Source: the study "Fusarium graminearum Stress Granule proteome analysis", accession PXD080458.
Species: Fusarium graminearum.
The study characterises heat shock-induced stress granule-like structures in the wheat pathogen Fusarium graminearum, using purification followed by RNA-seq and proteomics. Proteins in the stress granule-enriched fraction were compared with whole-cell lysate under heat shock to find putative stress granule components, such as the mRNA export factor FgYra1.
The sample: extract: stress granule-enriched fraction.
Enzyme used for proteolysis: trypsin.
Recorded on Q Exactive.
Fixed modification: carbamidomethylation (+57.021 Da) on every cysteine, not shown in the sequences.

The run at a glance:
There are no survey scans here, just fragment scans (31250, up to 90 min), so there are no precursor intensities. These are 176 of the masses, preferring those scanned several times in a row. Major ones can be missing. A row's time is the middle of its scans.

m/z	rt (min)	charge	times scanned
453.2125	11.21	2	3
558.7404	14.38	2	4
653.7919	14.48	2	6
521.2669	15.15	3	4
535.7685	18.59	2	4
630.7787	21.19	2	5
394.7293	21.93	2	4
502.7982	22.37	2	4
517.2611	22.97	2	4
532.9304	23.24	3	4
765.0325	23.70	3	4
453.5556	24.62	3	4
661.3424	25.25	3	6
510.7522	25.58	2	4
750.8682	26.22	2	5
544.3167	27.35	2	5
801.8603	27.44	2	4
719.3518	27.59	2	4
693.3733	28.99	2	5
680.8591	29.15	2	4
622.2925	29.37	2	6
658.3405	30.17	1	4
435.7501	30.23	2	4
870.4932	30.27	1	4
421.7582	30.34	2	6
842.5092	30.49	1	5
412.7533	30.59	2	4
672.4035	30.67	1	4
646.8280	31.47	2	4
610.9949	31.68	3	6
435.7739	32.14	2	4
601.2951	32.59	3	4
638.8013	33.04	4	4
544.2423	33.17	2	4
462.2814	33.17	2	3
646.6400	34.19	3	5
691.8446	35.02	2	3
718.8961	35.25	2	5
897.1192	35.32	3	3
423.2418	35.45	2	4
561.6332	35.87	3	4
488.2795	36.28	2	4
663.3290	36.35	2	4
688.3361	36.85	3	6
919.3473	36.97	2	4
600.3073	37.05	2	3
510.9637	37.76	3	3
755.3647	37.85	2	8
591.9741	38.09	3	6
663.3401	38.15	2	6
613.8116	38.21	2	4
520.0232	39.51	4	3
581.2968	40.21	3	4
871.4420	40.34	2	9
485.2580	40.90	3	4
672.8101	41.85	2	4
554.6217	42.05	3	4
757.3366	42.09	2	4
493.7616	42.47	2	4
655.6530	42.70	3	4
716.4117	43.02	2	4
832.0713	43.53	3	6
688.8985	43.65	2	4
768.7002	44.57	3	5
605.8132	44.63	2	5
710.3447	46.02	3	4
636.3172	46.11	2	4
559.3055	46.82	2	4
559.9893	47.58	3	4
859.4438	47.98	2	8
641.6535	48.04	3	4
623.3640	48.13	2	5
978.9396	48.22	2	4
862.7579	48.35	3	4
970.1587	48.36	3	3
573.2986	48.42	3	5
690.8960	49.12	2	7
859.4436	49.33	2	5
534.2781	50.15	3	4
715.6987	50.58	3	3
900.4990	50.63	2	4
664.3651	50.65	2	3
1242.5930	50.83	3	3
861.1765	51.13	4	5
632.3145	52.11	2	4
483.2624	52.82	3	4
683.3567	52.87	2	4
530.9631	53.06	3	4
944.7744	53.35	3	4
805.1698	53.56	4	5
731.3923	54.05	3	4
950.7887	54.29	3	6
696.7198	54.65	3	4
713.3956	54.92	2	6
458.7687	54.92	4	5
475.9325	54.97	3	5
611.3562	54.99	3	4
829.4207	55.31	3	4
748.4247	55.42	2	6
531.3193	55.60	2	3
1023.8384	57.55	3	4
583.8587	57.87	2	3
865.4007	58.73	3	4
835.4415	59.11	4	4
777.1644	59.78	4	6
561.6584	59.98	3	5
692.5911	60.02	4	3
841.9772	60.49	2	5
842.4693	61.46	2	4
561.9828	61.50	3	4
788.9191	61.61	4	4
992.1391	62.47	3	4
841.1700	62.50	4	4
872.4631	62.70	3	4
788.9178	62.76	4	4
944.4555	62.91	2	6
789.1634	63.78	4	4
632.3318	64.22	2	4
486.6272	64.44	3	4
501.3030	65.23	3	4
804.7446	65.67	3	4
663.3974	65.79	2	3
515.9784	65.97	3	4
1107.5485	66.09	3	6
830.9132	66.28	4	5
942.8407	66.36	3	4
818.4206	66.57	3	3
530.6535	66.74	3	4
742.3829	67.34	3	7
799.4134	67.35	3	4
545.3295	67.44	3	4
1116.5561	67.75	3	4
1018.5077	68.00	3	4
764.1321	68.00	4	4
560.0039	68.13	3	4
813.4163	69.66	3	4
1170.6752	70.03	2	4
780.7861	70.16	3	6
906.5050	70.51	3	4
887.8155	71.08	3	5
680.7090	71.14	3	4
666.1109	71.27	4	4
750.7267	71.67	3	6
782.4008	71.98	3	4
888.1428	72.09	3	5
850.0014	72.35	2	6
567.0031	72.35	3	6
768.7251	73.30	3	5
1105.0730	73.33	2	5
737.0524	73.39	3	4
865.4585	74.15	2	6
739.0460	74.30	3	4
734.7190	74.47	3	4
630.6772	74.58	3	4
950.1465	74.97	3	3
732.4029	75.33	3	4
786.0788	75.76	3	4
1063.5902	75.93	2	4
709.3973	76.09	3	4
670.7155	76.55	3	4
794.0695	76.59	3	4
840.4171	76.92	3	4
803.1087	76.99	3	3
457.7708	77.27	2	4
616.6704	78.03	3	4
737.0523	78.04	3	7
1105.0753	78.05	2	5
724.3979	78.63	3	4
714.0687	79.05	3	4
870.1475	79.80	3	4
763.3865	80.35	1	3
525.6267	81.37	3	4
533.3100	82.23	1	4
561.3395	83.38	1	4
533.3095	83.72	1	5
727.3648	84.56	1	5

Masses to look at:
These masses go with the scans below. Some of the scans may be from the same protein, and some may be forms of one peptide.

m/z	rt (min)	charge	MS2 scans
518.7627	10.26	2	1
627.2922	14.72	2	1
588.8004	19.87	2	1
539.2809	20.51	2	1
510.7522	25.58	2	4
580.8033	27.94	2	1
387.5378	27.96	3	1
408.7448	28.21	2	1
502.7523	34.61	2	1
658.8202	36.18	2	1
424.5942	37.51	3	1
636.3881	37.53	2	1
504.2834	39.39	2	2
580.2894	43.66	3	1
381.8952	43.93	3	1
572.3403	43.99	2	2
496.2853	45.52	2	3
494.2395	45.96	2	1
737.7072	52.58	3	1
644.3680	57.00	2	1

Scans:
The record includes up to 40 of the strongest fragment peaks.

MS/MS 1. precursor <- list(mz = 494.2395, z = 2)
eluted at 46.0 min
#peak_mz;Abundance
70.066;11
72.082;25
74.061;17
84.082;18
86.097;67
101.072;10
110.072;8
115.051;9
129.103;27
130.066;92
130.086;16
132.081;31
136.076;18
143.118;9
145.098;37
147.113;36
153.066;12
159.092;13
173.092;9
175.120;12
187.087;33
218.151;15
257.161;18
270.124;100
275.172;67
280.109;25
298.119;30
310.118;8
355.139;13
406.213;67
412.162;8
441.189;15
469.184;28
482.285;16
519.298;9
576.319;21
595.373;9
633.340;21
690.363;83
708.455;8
Candidates:
#1 (pyro)-QWGGGIMGAK - 0.99
Source protein: 60S ribosomal protein L8 (FUG_LOCUS660, A0A2H3FLG9, Gibberella zeae)
Assigned peaks: y1 = 147.113 | y2 = 218.151 | y3 = 275.172 | y4 = 406.213 | y5 = 519.298 | y6 = 576.319 | y7 = 633.340 | y8 = 690.363 | b2 = 298.119 | b3 = 355.139 | b4 = 412.162 | b5 = 469.184 | y1-H2O = 129.103 | y1-NH3 = 130.086 | y3-H2O = 257.161 | b2-H2O = 280.109 | a2 = 270.124 | a5 = 441.189 | internal GG = 115.051 | imm(K-NH3) = 84.082 | imm(L/I) = 86.097 | imm(Q) = 101.072 | imm(W) = 159.092

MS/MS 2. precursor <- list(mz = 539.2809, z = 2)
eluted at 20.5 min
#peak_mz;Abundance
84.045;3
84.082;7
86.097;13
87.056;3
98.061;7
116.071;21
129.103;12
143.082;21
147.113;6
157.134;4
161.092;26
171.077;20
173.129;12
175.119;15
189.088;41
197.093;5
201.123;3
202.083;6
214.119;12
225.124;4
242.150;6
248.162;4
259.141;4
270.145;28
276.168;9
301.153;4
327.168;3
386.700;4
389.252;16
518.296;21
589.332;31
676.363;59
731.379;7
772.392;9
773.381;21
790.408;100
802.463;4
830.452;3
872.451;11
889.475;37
Candidates:
#1 STVNSAELTR - 0.99
Source protein: Uncharacterized protein (FUG_LOCUS103817, A0A2H3FID8, Gibberella zeae)
Assigned peaks: y1 = 175.119 | y2 = 276.168 | y3 = 389.252 | y4 = 518.296 | y5 = 589.332 | y6 = 676.363 | y7 = 790.408 | y8 = 889.475 | b2 = 189.088 | y2-NH3 = 259.141 | y7-H2O = 772.392 | y7-NH3 = 773.381 | y7-H2O++ = 386.700 | y8-NH3 = 872.451 | b2-H2O = 171.077 | b3-H2O = 270.145 | a2 = 161.092 | internal TV-CO = 173.129 | internal TV = 201.123 | internal NS = 202.083 | internal VN = 214.119 | internal VNS = 301.153 | imm(E-H2O) = 84.045 | imm(L/I) = 86.097 | imm(N) = 87.056

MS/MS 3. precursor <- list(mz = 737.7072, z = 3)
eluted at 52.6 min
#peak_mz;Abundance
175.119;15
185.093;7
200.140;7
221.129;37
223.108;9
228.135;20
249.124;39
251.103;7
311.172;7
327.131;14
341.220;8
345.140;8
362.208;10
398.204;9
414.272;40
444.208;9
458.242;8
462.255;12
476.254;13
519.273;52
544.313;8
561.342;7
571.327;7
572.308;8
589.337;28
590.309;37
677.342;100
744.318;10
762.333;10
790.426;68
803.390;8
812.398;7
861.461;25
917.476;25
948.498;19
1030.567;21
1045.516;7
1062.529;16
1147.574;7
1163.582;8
Candidates:
#1 TFLNLPSSSTTNSALSAGGMVR - 0.99
Source protein: Uncharacterized protein (FUG_LOCUS103817, A0A2H3FID8, Gibberella zeae)
Assigned peaks: y1 = 175.119 | y4 = 462.255 | y5 = 519.273 | y6 = 590.309 | y7 = 677.342 | y8 = 790.426 | y9 = 861.461 | y10 = 948.498 | y11 = 1062.529 | y12 = 1163.582 | b2 = 249.124 | b3 = 362.208 | b4 = 476.254 | b5 = 589.337 | y11-NH3 = 1045.516 | y17-NH3++ = 803.390 | b4-H2O = 458.242 | b5-H2O = 571.327 | b5-NH3 = 572.308 | a2 = 221.129 | a5 = 561.342 | internal PS = 185.093 | internal LN-CO = 200.140 | internal LN = 228.135 | internal LNL = 341.220

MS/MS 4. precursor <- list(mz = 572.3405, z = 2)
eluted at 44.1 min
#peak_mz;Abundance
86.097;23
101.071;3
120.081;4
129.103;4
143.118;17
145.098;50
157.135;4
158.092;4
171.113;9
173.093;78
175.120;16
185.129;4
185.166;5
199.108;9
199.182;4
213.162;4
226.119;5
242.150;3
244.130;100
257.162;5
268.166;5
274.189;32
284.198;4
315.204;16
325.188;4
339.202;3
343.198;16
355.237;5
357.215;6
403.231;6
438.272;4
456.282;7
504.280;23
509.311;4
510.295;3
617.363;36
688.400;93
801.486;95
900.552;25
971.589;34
Candidates:
#1 TAAVLAITEVR - 0.99
Source protein: 60S ribosomal protein L8 (FUG_LOCUS660, A0A2H3FLG9, Gibberella zeae)
Assigned peaks: y1 = 175.120 | y2 = 274.189 | y3 = 403.231 | y4 = 504.280 | y5 = 617.363 | y6 = 688.400 | y7 = 801.486 | y8 = 900.552 | y9 = 971.589 | b2 = 173.093 | b3 = 244.130 | b4 = 343.198 | b5 = 456.282 | y1-NH3 = 158.092 | y2-NH3 = 257.162 | b3-H2O = 226.119 | b4-H2O = 325.188 | b5-H2O = 438.272 | b6-H2O = 509.311 | a2 = 145.098 | a4 = 315.204 | internal AV-CO = 143.118 | internal LA-CO = 157.135 | internal AV = 171.113 | internal LA = 185.129 | internal VL-CO = 185.166 | internal VL = 213.162 | internal AAV = 242.150 | internal AVL = 284.198 | internal AAVL = 355.237 | imm(L/I) = 86.097

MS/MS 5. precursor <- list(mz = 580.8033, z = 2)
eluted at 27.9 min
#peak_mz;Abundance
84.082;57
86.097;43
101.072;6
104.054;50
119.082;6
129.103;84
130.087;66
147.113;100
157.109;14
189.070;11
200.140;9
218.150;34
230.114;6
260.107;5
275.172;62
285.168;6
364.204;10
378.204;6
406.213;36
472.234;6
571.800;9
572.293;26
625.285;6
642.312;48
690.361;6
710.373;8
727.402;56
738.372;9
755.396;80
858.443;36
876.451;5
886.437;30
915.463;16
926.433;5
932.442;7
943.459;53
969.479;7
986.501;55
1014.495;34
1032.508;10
Against scan 1, the neutral mass is about 173.13 Da heavier. Shared peaks include scan 1's y1, y2, y3, y4 and y8. Moved by the same mass: that scan's b5 to 642.312 (b6 here).
Candidates:
#1 RQWGGGIMGAK - 0.99
Source protein: 60S ribosomal protein L8 (FUG_LOCUS660, A0A2H3FLG9, Gibberella zeae)
Assigned peaks: y1 = 147.113 | y2 = 218.150 | y3 = 275.172 | y4 = 406.213 | y8 = 690.361 | b2 = 285.168 | b6 = 642.312 | b7 = 755.396 | b7++ = 378.204 | b8 = 886.437 | b9 = 943.459 | b9++ = 472.234 | b10 = 1014.495 | y1-H2O = 129.103 | y1-NH3 = 130.087 | y2-H2O = 200.140 | b6-NH3 = 625.285 | b7-NH3 = 738.372 | b9-NH3 = 926.433 | a7 = 727.402 | a8 = 858.443 | a9 = 915.463 | a10 = 986.501 | p-H2O++ = 571.800 | p-NH3++ = 572.293 | internal MG = 189.070 | internal MGA = 260.107 | imm(K-NH3) = 84.082 | imm(L/I) = 86.097 | imm(Q) = 101.072 | imm(M) = 104.054

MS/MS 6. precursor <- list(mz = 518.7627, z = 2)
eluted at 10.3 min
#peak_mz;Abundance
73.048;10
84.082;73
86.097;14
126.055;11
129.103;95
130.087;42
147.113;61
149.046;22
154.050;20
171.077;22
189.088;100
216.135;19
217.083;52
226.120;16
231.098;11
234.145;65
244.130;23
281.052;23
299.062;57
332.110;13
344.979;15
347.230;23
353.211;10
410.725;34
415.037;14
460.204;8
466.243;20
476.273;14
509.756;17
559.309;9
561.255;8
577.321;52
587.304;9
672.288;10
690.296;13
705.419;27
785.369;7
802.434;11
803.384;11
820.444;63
Candidates:
#1 SEDKTELSK - 0.99
Source protein: 60S ribosomal protein L8 (FUG_LOCUS660, A0A2H3FLG9, Gibberella zeae)
Assigned peaks: y1 = 147.113 | y2 = 234.145 | y3 = 347.230 | y4 = 476.273 | y5 = 577.321 | y6 = 705.419 | y6++ = 353.211 | y7 = 820.444 | y7++ = 410.725 | b2 = 217.083 | b3 = 332.110 | b4 = 460.204 | b5 = 561.255 | b6 = 690.296 | b7 = 803.384 | y1-H2O = 129.103 | y1-NH3 = 130.087 | y2-H2O = 216.135 | y5-H2O = 559.309 | y7-H2O = 802.434 | y8-H2O++ = 466.243 | b6-H2O = 672.288 | b7-H2O = 785.369 | a2 = 189.088 | p-H2O++ = 509.756 | internal TE = 231.098 | internal DK = 244.130 | imm(K-NH3) = 84.082 | imm(L/I) = 86.097

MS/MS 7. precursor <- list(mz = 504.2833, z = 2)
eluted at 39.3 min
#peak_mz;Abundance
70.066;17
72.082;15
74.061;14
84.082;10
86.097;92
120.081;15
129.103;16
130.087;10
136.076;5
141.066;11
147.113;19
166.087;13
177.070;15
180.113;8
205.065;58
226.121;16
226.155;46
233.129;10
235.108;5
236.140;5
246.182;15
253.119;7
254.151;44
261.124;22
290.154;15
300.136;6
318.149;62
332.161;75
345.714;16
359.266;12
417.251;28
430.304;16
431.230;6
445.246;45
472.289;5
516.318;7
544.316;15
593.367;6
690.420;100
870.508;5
Candidates:
#1 M(ox)GIPYAIVK - 0.99
Source protein: 60S ribosomal protein L8 (FUG_LOCUS660, A0A2H3FLG9, Gibberella zeae)
Assigned peaks: y1 = 147.113 | y2 = 246.182 | y3 = 359.266 | y4 = 430.304 | y5 = 593.367 | y6 = 690.420 | y6++ = 345.714 | b2 = 205.065 | b3 = 318.149 | y1-H2O = 129.103 | y1-NH3 = 130.087 | b2-CH4SO = 141.066 | b3-CH4SO = 254.151 | b3-H2O = 300.136 | a2 = 177.070 | a3 = 290.154 | p-CH4SO++ = 472.289 | internal PY-CO = 233.129 | internal YA = 235.108 | internal PY = 261.124 | internal PYA = 332.161 | internal GIPY = 431.230 | internal IPYA = 445.246 | internal PYAIV = 544.316 | imm(P) = 70.066 | imm(V) = 72.082 | imm(K-NH3) = 84.082 | imm(L/I) = 86.097 | imm(Y) = 136.076

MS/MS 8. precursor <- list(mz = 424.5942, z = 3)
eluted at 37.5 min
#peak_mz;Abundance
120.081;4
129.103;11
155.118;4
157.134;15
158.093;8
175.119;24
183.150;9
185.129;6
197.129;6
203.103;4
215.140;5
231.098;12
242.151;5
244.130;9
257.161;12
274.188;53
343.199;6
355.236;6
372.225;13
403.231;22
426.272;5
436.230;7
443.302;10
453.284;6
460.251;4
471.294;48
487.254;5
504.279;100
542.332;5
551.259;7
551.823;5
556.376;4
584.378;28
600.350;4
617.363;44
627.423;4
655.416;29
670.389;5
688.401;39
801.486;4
Relative to scan 4, the neutral mass is about 128.09 Da heavier. The peaks in common include scan 4's y1, y2, y3, y4, y5, y6 and y7. Moved by the same mass: that scan's b3 to 372.225 (b4 here), b4 to 471.294 (b5 here), b5 to 584.378 (b6 here).
Candidates:
#1 KTAAVLAITEVR - 0.99
Source protein: 60S ribosomal protein L8 (FUG_LOCUS660, A0A2H3FLG9, Gibberella zeae)
Assigned peaks: y1 = 175.119 | y2 = 274.188 | y3 = 403.231 | y4 = 504.279 | y5 = 617.363 | y6 = 688.401 | y7 = 801.486 | b4 = 372.225 | b5 = 471.294 | b6 = 584.378 | b7 = 655.416 | y1-NH3 = 158.093 | y2-NH3 = 257.161 | y4-NH3 = 487.254 | y4-NH3++ = 244.130 | y6-H2O = 670.389 | b5-H2O = 453.284 | b9-H2O++ = 426.272 | a5 = 443.302 | a7 = 627.423 | internal LA-CO = 157.134 | internal LA = 185.129 | internal IT-H2O = 197.129 | internal TE-CO = 203.103 | internal IT = 215.140 | internal TE = 231.098 | internal AAV = 242.151 | internal TAAV = 343.199 | internal AAVL = 355.236

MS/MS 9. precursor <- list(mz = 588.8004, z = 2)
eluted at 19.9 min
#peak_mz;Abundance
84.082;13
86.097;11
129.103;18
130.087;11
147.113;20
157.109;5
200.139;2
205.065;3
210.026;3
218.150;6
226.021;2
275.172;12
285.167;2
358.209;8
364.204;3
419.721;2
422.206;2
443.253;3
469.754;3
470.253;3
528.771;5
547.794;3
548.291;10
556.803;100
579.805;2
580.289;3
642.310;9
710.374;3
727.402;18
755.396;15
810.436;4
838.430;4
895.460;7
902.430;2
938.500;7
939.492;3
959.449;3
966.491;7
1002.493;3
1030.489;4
Relative to scan 5, the neutral mass is about 15.99 Da heavier. Recurring here: scan 5's b2, b6, b7, y1, y2 and y3. Shifted by that mass: that scan's b8 to 902.430, b9 to 959.449, b10 to 1030.489, y4 to 422.206.
Candidates:
#1 RQWGGGIM(ox)GAK - 0.99
Source protein: 60S ribosomal protein L8 (FUG_LOCUS660, A0A2H3FLG9, Gibberella zeae)
Assigned peaks: y1 = 147.113 | y2 = 218.150 | y3 = 275.172 | y4 = 422.206 | b2 = 285.167 | b6 = 642.310 | b7 = 755.396 | b8 = 902.430 | b9 = 959.449 | b10 = 1030.489 | y1-H2O = 129.103 | y1-NH3 = 130.087 | y2-H2O = 200.139 | y4-CH4SO = 358.209 | b8-CH4SO = 838.430 | b9-CH4SO = 895.460 | b10-CH4SO = 966.491 | a3 = 443.253 | a7 = 727.402 | a10 = 1002.493 | p-CH4SO++ = 556.803 | p-NH3++ = 580.289 | imm(K-NH3) = 84.082 | imm(L/I) = 86.097

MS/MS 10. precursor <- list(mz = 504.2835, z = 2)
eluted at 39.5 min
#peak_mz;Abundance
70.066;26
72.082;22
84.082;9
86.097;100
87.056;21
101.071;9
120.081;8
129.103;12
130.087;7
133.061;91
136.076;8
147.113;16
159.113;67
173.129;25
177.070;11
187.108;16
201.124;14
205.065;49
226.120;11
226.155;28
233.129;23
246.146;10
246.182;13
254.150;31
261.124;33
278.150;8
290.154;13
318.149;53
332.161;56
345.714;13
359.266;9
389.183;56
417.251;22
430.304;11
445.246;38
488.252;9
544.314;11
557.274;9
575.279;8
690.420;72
Same precursor as scan 7 and at about the same time. Recurring here: that scan's b2, b3, y1, y2, y3, y4, y6 and y6++.
Candidates:
#1 M(ox)GIPYAIVK - 0.99
Source protein: 60S ribosomal protein L8 (FUG_LOCUS660, A0A2H3FLG9, Gibberella zeae)
Assigned peaks: y1 = 147.113 | y2 = 246.182 | y3 = 359.266 | y4 = 430.304 | y6 = 690.420 | y6++ = 345.714 | b2 = 205.065 | b3 = 318.149 | y1-H2O = 129.103 | y1-NH3 = 130.087 | b3-CH4SO = 254.150 | a2 = 177.070 | a3 = 290.154 | internal PY-CO = 233.129 | internal PY = 261.124 | internal PYA = 332.161 | internal IPYA = 445.246 | internal PYAIV = 544.314 | imm(P) = 70.066 | imm(V) = 72.082 | imm(K-NH3) = 84.082 | imm(L/I) = 86.097 | imm(Y) = 136.076

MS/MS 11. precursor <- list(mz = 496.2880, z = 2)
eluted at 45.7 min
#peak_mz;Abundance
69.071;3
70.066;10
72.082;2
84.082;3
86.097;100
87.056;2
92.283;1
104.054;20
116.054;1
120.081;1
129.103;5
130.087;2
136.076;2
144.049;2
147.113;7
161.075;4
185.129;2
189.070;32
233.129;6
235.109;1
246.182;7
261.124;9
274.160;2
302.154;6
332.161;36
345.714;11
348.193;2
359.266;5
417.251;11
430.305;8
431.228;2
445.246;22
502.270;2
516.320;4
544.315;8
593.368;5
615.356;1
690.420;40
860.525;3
Against scan 7, this peptide measures about 15.99 Da lighter. The peaks in common include scan 7's y1, y2, y3, y4, y5, y6 and y6++. Shifted by that mass: that scan's b2 to 189.070, b3 to 302.154.
Candidates:
#1 MGIPYAIVK - 0.99
Source protein: 60S ribosomal protein L8 (FUG_LOCUS660, A0A2H3FLG9, Gibberella zeae)
Assigned peaks: y1 = 147.113 | y2 = 246.182 | y3 = 359.266 | y4 = 430.305 | y5 = 593.368 | y6 = 690.420 | y6++ = 345.714 | y8 = 860.525 | b2 = 189.070 | b3 = 302.154 | y1-H2O = 129.103 | y1-NH3 = 130.087 | a2 = 161.075 | a3 = 274.160 | internal AI = 185.129 | internal PY-CO = 233.129 | internal YA = 235.109 | internal PY = 261.124 | internal PYA = 332.161 | internal YAI = 348.193 | internal GIPY = 431.228 | internal IPYA = 445.246 | internal PYAIV = 544.315 | imm(P) = 70.066 | imm(V) = 72.082 | imm(K-NH3) = 84.082 | imm(L/I) = 86.097 | imm(M) = 104.054 | imm(Y) = 136.076

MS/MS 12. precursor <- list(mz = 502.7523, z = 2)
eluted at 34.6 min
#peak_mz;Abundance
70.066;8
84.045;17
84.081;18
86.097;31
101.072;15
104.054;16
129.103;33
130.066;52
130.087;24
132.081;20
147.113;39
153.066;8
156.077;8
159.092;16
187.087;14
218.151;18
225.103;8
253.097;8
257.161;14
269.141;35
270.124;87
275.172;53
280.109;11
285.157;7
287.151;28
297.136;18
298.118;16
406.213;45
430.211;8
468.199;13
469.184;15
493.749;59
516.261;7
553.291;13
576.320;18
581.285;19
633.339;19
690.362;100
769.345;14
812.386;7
Compared with scan 1, the neutral mass is about 17.03 Da heavier. Shared peaks include that scan's y1, y2, y3, y4, y6, y7 and y8.
Candidates:
#1 QWGGGIMGAK - 0.99
Source protein: 60S ribosomal protein L8 (FUG_LOCUS660, A0A2H3FLG9, Gibberella zeae)
Assigned peaks: y1 = 147.113 | y2 = 218.151 | y3 = 275.172 | y4 = 406.213 | y6 = 576.320 | y7 = 633.339 | y8 = 690.362 | y1-H2O = 129.103 | y1-NH3 = 130.087 | y3-H2O = 257.161 | y9-NH3++ = 430.211 | b2-H2O = 297.136 | b2-NH3 = 298.118 | b5-H2O = 468.199 | b5-NH3 = 469.184 | b6-H2O = 581.285 | b8-H2O = 769.345 | a1 = 101.072 | a2 = 287.151 | p-H2O++ = 493.749 | internal GGGI = 285.157 | imm(Q-NH3) = 84.045 | imm(K-NH3) = 84.081 | imm(L/I) = 86.097 | imm(M) = 104.054 | imm(W) = 159.092

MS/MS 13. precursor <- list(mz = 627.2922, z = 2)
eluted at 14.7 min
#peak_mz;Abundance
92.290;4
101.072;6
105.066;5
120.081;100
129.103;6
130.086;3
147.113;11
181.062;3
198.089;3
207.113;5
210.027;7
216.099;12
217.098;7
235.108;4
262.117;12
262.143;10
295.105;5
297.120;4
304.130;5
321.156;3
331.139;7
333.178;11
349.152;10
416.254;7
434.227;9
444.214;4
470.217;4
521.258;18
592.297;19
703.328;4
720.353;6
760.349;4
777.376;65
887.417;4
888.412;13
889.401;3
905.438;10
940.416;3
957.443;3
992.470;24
Candidates:
#1 GGFSQGQASTADK - 0.99
Source protein: Uncharacterized protein (FUG_LOCUS103817, A0A2H3FID8, Gibberella zeae)
Assigned peaks: y1 = 147.113 | y2 = 262.143 | y3 = 333.178 | y4 = 434.227 | y5 = 521.258 | y6 = 592.297 | y7 = 720.353 | y8 = 777.376 | y9 = 905.438 | y10 = 992.470 | b3 = 262.117 | b4 = 349.152 | y1-H2O = 129.103 | y1-NH3 = 130.086 | y7-NH3 = 703.328 | y8-NH3 = 760.349 | y9-H2O = 887.417 | y9-NH3 = 888.412 | y9-H2O++ = 444.214 | b4-H2O = 331.139 | a4 = 321.156 | internal SQ-H2O = 198.089 | internal FS-CO = 207.113 | internal SQ = 216.099 | internal FS-H2O = 217.098 | internal FS = 235.108 | imm(Q) = 101.072 | imm(F) = 120.081

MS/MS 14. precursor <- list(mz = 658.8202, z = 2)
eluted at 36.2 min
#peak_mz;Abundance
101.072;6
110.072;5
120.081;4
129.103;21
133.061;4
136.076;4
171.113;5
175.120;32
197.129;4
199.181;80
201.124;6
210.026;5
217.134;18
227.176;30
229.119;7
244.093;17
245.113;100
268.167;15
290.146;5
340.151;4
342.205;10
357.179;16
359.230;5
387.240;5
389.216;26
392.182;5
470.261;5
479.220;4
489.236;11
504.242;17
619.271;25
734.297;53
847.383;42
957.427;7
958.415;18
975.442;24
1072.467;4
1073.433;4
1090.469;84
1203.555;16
Candidates:
#1 ILDQLDDDVDR - 0.99
Source protein: Uncharacterized protein (FUG_LOCUS103817, A0A2H3FID8, Gibberella zeae)
Assigned peaks: y1 = 175.120 | y2 = 290.146 | y3 = 389.216 | y4 = 504.242 | y5 = 619.271 | y6 = 734.297 | y7 = 847.383 | y8 = 975.442 | y9 = 1090.469 | y10 = 1203.555 | b2 = 227.176 | b3 = 342.205 | b4 = 470.261 | y8-H2O = 957.427 | y8-NH3 = 958.415 | y8-H2O++ = 479.220 | y9-H2O = 1072.467 | y9-NH3 = 1073.433 | a2 = 199.181 | internal LD-CO = 201.124 | internal LD = 229.119 | internal DQ = 244.093 | internal LDQ = 357.179 | imm(Q) = 101.072

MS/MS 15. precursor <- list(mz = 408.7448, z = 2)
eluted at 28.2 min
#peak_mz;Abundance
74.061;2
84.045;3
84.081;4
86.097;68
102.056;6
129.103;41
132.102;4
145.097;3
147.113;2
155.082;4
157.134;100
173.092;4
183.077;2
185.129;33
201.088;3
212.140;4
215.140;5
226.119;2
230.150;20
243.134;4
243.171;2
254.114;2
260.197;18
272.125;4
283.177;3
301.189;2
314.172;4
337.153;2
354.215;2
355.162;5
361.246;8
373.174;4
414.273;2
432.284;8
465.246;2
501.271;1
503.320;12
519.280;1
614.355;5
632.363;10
Candidates:
#1 ALEAATKI - 0.99
Source protein: 60S ribosomal protein L8 (FUG_LOCUS660, A0A2H3FLG9, Gibberella zeae)
Assigned peaks: y1 = 132.102 | y2 = 260.197 | y3 = 361.246 | y4 = 432.284 | y5 = 503.320 | y6 = 632.363 | b2 = 185.129 | b3 = 314.172 | y2-NH3 = 243.171 | y4-H2O = 414.273 | y6-H2O = 614.355 | a2 = 157.134 | internal AT-CO = 145.097 | internal AT-H2O = 155.082 | internal AT = 173.092 | internal EA-H2O = 183.077 | internal EA = 201.088 | internal TK-H2O = 212.140 | internal LE-CO = 215.140 | internal TK = 230.150 | internal LE = 243.134 | internal EAA-H2O = 254.114 | internal EAA = 272.125 | internal ATK-H2O = 283.177 | internal ATK = 301.189 | internal EAAT = 373.174 | imm(T) = 74.061 | imm(E-H2O) = 84.045 | imm(K-NH3) = 84.081 | imm(L/I) = 86.097 | imm(E) = 102.056

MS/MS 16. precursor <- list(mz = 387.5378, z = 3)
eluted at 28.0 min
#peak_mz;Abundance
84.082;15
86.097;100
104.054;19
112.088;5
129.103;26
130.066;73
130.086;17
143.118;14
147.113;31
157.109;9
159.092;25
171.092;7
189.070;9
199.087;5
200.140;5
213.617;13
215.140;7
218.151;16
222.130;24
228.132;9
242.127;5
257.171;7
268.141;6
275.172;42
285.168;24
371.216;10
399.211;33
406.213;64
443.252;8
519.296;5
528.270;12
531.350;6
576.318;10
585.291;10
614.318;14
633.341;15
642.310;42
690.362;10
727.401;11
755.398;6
Same neutral mass as scan 5, in a different charge state and at about the same time. Recurring here: scan 5's b2, b6, b7, y1, y2, y3, y4 and y8.
Candidates:
#1 RQWGGGIMGAK - 0.99
Source protein: 60S ribosomal protein L8 (FUG_LOCUS660, A0A2H3FLG9, Gibberella zeae)
Assigned peaks: y1 = 147.113 | y2 = 218.151 | y3 = 275.172 | y4 = 406.213 | y5 = 519.296 | y6 = 576.318 | y7 = 633.341 | y8 = 690.362 | b2 = 285.168 | b4 = 528.270 | b5 = 585.291 | b6 = 642.310 | b7 = 755.398 | y1-H2O = 129.103 | y1-NH3 = 130.086 | y2-H2O = 200.140 | b2-NH3 = 268.141 | a2 = 257.171 | a3 = 443.252 | a6 = 614.318 | a7 = 727.401 | internal MG = 189.070 | imm(K-NH3) = 84.082 | imm(L/I) = 86.097 | imm(M) = 104.054 | imm(R-NH3) = 112.088 | imm(W) = 159.092

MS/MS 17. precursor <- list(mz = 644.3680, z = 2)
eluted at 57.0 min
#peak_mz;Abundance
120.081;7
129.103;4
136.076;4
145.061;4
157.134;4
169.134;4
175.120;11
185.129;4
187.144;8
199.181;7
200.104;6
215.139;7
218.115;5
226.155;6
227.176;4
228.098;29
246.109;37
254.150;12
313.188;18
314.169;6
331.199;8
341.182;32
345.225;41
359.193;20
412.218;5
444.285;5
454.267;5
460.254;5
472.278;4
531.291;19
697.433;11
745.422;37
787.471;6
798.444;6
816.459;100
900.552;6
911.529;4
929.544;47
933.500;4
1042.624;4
Candidates:
#1 SGTLIATLADGLR - 0.99
Source protein: Uncharacterized protein (FUG_LOCUS103817, A0A2H3FID8, Gibberella zeae)
Assigned peaks: y1 = 175.120 | y3 = 345.225 | y4 = 460.254 | y5 = 531.291 | y7 = 745.422 | y8 = 816.459 | y9 = 929.544 | y10 = 1042.624 | b2 = 145.061 | b3 = 246.109 | b4 = 359.193 | b5 = 472.278 | y8-H2O = 798.444 | y9-H2O = 911.529 | b3-H2O = 228.098 | b4-H2O = 341.182 | b5-H2O = 454.267 | a3 = 218.115 | a4 = 331.199 | a5 = 444.285 | internal IA-CO = 157.134 | internal IA = 185.129 | internal TL-CO = 187.144 | internal LI-CO = 199.181 | internal TL = 215.139 | internal LI = 227.176

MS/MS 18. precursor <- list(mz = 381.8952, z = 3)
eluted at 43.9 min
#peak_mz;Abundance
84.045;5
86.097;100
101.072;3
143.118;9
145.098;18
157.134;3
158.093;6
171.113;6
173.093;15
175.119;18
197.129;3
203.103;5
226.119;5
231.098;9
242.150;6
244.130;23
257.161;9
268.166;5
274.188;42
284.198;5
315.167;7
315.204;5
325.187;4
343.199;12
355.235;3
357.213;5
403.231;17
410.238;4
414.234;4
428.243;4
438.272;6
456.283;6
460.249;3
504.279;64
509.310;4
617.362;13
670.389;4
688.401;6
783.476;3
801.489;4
Same neutral mass as scan 4, at another charge and at about the same time. Recurring here: scan 4's b5, y1, y2, y3, y4, y5, y6 and y7.
Candidates:
#1 TAAVLAITEVR - 0.99
Source protein: 60S ribosomal protein L8 (FUG_LOCUS660, A0A2H3FLG9, Gibberella zeae)
Assigned peaks: y1 = 175.119 | y2 = 274.188 | y3 = 403.231 | y4 = 504.279 | y5 = 617.362 | y6 = 688.401 | y7 = 801.489 | b2 = 173.093 | b3 = 244.130 | b4 = 343.199 | b5 = 456.283 | y1-NH3 = 158.093 | y2-NH3 = 257.161 | y6-H2O = 670.389 | y7-H2O = 783.476 | b3-H2O = 226.119 | b4-H2O = 325.187 | b5-H2O = 438.272 | b6-H2O = 509.310 | a2 = 145.098 | a4 = 315.204 | internal AV-CO = 143.118 | internal AV = 171.113 | internal TE-CO = 203.103 | internal TE = 231.098 | internal AAV = 242.150 | internal AVL = 284.198 | internal AAVL = 355.235 | imm(E-H2O) = 84.045 | imm(L/I) = 86.097

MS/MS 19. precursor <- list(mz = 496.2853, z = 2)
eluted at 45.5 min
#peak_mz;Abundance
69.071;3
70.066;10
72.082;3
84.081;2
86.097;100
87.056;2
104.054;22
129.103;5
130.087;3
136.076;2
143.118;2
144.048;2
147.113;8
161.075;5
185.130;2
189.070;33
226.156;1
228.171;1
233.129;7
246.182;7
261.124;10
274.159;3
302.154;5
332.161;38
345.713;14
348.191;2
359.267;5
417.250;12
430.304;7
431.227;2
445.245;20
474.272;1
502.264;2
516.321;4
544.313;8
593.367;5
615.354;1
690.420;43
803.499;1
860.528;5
Same precursor as scan 11 and at about the same time. Recurring here: that scan's y1, y2, y3, y4, y5, y6, y6++ and y8.
Candidates:
#1 MGIPYAIVK - 0.99
Source protein: 60S ribosomal protein L8 (FUG_LOCUS660, A0A2H3FLG9, Gibberella zeae)
Assigned peaks: y1 = 147.113 | y2 = 246.182 | y3 = 359.267 | y4 = 430.304 | y5 = 593.367 | y6 = 690.420 | y6++ = 345.713 | y7 = 803.499 | y8 = 860.528 | b2 = 189.070 | b3 = 302.154 | y1-H2O = 129.103 | y1-NH3 = 130.087 | y2-H2O = 228.171 | a2 = 161.075 | a3 = 274.159 | internal AI = 185.130 | internal PY-CO = 233.129 | internal PY = 261.124 | internal PYA = 332.161 | internal YAI = 348.191 | internal GIPY = 431.227 | internal IPYA = 445.245 | internal PYAIV = 544.313 | imm(P) = 70.066 | imm(V) = 72.082 | imm(K-NH3) = 84.081 | imm(L/I) = 86.097 | imm(M) = 104.054 | imm(Y) = 136.076

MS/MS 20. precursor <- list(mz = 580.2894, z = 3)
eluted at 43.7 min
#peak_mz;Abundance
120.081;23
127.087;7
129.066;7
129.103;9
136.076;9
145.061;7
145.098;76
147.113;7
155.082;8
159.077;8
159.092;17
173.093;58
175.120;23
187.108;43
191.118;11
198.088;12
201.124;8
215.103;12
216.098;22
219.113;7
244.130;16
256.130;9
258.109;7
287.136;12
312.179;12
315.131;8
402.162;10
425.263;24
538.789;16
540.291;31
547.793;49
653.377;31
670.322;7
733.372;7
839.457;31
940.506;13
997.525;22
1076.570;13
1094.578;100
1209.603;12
Candidates:
#1 TAASGAADPGTWLDIHR - 0.99
Source protein: Uncharacterized protein (FUG_LOCUS103817, A0A2H3FID8, Gibberella zeae)
Assigned peaks: y1 = 175.120 | y2 = 312.179 | y3 = 425.263 | y4 = 540.291 | y5 = 653.377 | y6 = 839.457 | y7 = 940.506 | y8 = 997.525 | y9 = 1094.578 | y9++ = 547.793 | y10 = 1209.603 | b2 = 173.093 | b3 = 244.130 | y9-H2O = 1076.570 | y9-H2O++ = 538.789 | b2-H2O = 155.082 | a2 = 145.098 | internal GA = 129.066 | internal SG = 145.061 | internal AS = 159.077 | internal ASG-H2O = 198.088 | internal ASG = 216.098 | internal PGT = 256.130 | internal AAD = 258.109 | internal AASG = 287.136 | internal GAAD = 315.131 | internal PGTWLD = 670.322 | imm(W) = 159.092

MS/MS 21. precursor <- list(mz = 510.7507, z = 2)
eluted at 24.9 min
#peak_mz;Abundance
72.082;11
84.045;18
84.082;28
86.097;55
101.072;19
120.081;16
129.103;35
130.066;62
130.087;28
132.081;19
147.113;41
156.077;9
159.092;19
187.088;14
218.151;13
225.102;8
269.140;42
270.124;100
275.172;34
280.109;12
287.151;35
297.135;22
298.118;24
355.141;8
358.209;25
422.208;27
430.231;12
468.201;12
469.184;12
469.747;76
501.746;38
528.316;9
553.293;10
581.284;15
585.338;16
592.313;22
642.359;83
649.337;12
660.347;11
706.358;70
Against scan 12, this peptide measures about 16.00 Da heavier. The peaks in common include scan 12's y1, y2 and y3. Shifted by that mass: scan 12's y4 to 422.208, y6 to 592.313, y7 to 649.337, y8 to 706.358.
Candidates:
#1 QWGGGIM(ox)GAK - 0.99
Source protein: 60S ribosomal protein L8 (FUG_LOCUS660, A0A2H3FLG9, Gibberella zeae)
Assigned peaks: y1 = 147.113 | y2 = 218.151 | y3 = 275.172 | y4 = 422.208 | y6 = 592.313 | y7 = 649.337 | y8 = 706.358 | y1-H2O = 129.103 | y1-NH3 = 130.087 | y4-CH4SO = 358.209 | y6-CH4SO = 528.316 | y7-CH4SO = 585.338 | y8-CH4SO = 642.359 | b2-H2O = 297.135 | b2-NH3 = 298.118 | b3-NH3 = 355.141 | b5-H2O = 468.201 | b5-NH3 = 469.184 | b6-H2O = 581.284 | a1 = 101.072 | a2 = 287.151 | p-H2O++ = 501.746 | imm(Q-NH3) = 84.045 | imm(K-NH3) = 84.082 | imm(L/I) = 86.097 | imm(W) = 159.092

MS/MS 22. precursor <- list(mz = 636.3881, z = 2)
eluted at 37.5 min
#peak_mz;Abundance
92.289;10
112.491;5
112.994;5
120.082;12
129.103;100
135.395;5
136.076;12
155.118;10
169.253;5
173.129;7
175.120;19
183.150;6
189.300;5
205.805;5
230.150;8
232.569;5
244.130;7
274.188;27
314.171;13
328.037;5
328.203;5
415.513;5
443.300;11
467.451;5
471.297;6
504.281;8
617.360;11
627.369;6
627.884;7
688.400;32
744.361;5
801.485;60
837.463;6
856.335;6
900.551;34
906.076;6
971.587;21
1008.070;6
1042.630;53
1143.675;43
The same neutral mass as scan 8, in a different charge state and at about the same time. The peaks in common include that scan's b5, y1, y2, y4, y5, y6 and y7.
Candidates:
#1 KTAAVLAITEVR - 0.99
Source protein: 60S ribosomal protein L8 (FUG_LOCUS660, A0A2H3FLG9, Gibberella zeae)
Assigned peaks: y1 = 175.120 | y2 = 274.188 | y4 = 504.281 | y5 = 617.360 | y6 = 688.400 | y7 = 801.485 | y8 = 900.551 | y9 = 971.587 | y10 = 1042.630 | y11 = 1143.675 | b2 = 230.150 | b5 = 471.297 | a5 = 443.300 | p-NH3++ = 627.884 | internal TAA = 244.130

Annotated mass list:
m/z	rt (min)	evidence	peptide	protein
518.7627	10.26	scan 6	SEDKTELSK	60S ribosomal protein L8 (A0A2H3FLG9)
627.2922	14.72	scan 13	GGFSQGQASTADK	Uncharacterized protein (A0A2H3FID8)
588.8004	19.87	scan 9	RQWGGGIM(ox)GAK	60S ribosomal protein L8 (A0A2H3FLG9)
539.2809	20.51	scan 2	STVNSAELTR	Uncharacterized protein (A0A2H3FID8)
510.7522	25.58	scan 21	QWGGGIM(ox)GAK	60S ribosomal protein L8 (A0A2H3FLG9)
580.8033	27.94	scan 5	RQWGGGIMGAK	60S ribosomal protein L8 (A0A2H3FLG9)
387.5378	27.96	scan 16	RQWGGGIMGAK	60S ribosomal protein L8 (A0A2H3FLG9)
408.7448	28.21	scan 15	ALEAATKI	60S ribosomal protein L8 (A0A2H3FLG9)
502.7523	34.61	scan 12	QWGGGIMGAK	60S ribosomal protein L8 (A0A2H3FLG9)
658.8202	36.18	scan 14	ILDQLDDDVDR	Uncharacterized protein (A0A2H3FID8)
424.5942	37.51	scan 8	KTAAVLAITEVR	60S ribosomal protein L8 (A0A2H3FLG9)
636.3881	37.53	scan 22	KTAAVLAITEVR	60S ribosomal protein L8 (A0A2H3FLG9)
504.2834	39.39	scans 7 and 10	M(ox)GIPYAIVK	60S ribosomal protein L8 (A0A2H3FLG9)
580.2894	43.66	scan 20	TAASGAADPGTWLDIHR	Uncharacterized protein (A0A2H3FID8)
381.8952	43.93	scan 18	TAAVLAITEVR	60S ribosomal protein L8 (A0A2H3FLG9)
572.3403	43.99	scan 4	TAAVLAITEVR	60S ribosomal protein L8 (A0A2H3FLG9)
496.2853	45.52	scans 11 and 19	MGIPYAIVK	60S ribosomal protein L8 (A0A2H3FLG9)
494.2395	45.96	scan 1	(pyro)-QWGGGIMGAK	60S ribosomal protein L8 (A0A2H3FLG9)
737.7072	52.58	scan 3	TFLNLPSSSTTNSALSAGGMVR	Uncharacterized protein (A0A2H3FID8)
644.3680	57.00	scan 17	SGTLIATLADGLR	Uncharacterized protein (A0A2H3FID8)

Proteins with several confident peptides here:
- Scans 1, 4, 5, 6, 7, 8, 9, 10, 11, 12, 15, 16, 18, 19, 21 and 22: 7 peptides of 60S ribosomal protein L8 (FUG_LOCUS660, A0A2H3FLG9, Gibberella zeae). These scans cover residues 176-184, 196-216, 234-244 and 255-262 of its 262 residues.
- Scans 2, 3, 13, 14, 17 and 20: 6 peptides of Uncharacterized protein (FUG_LOCUS103817, A0A2H3FID8, Gibberella zeae). These scans cover residues 73-82, 111-149, 191-203, 250-262 and 336-346 of its 361 residues.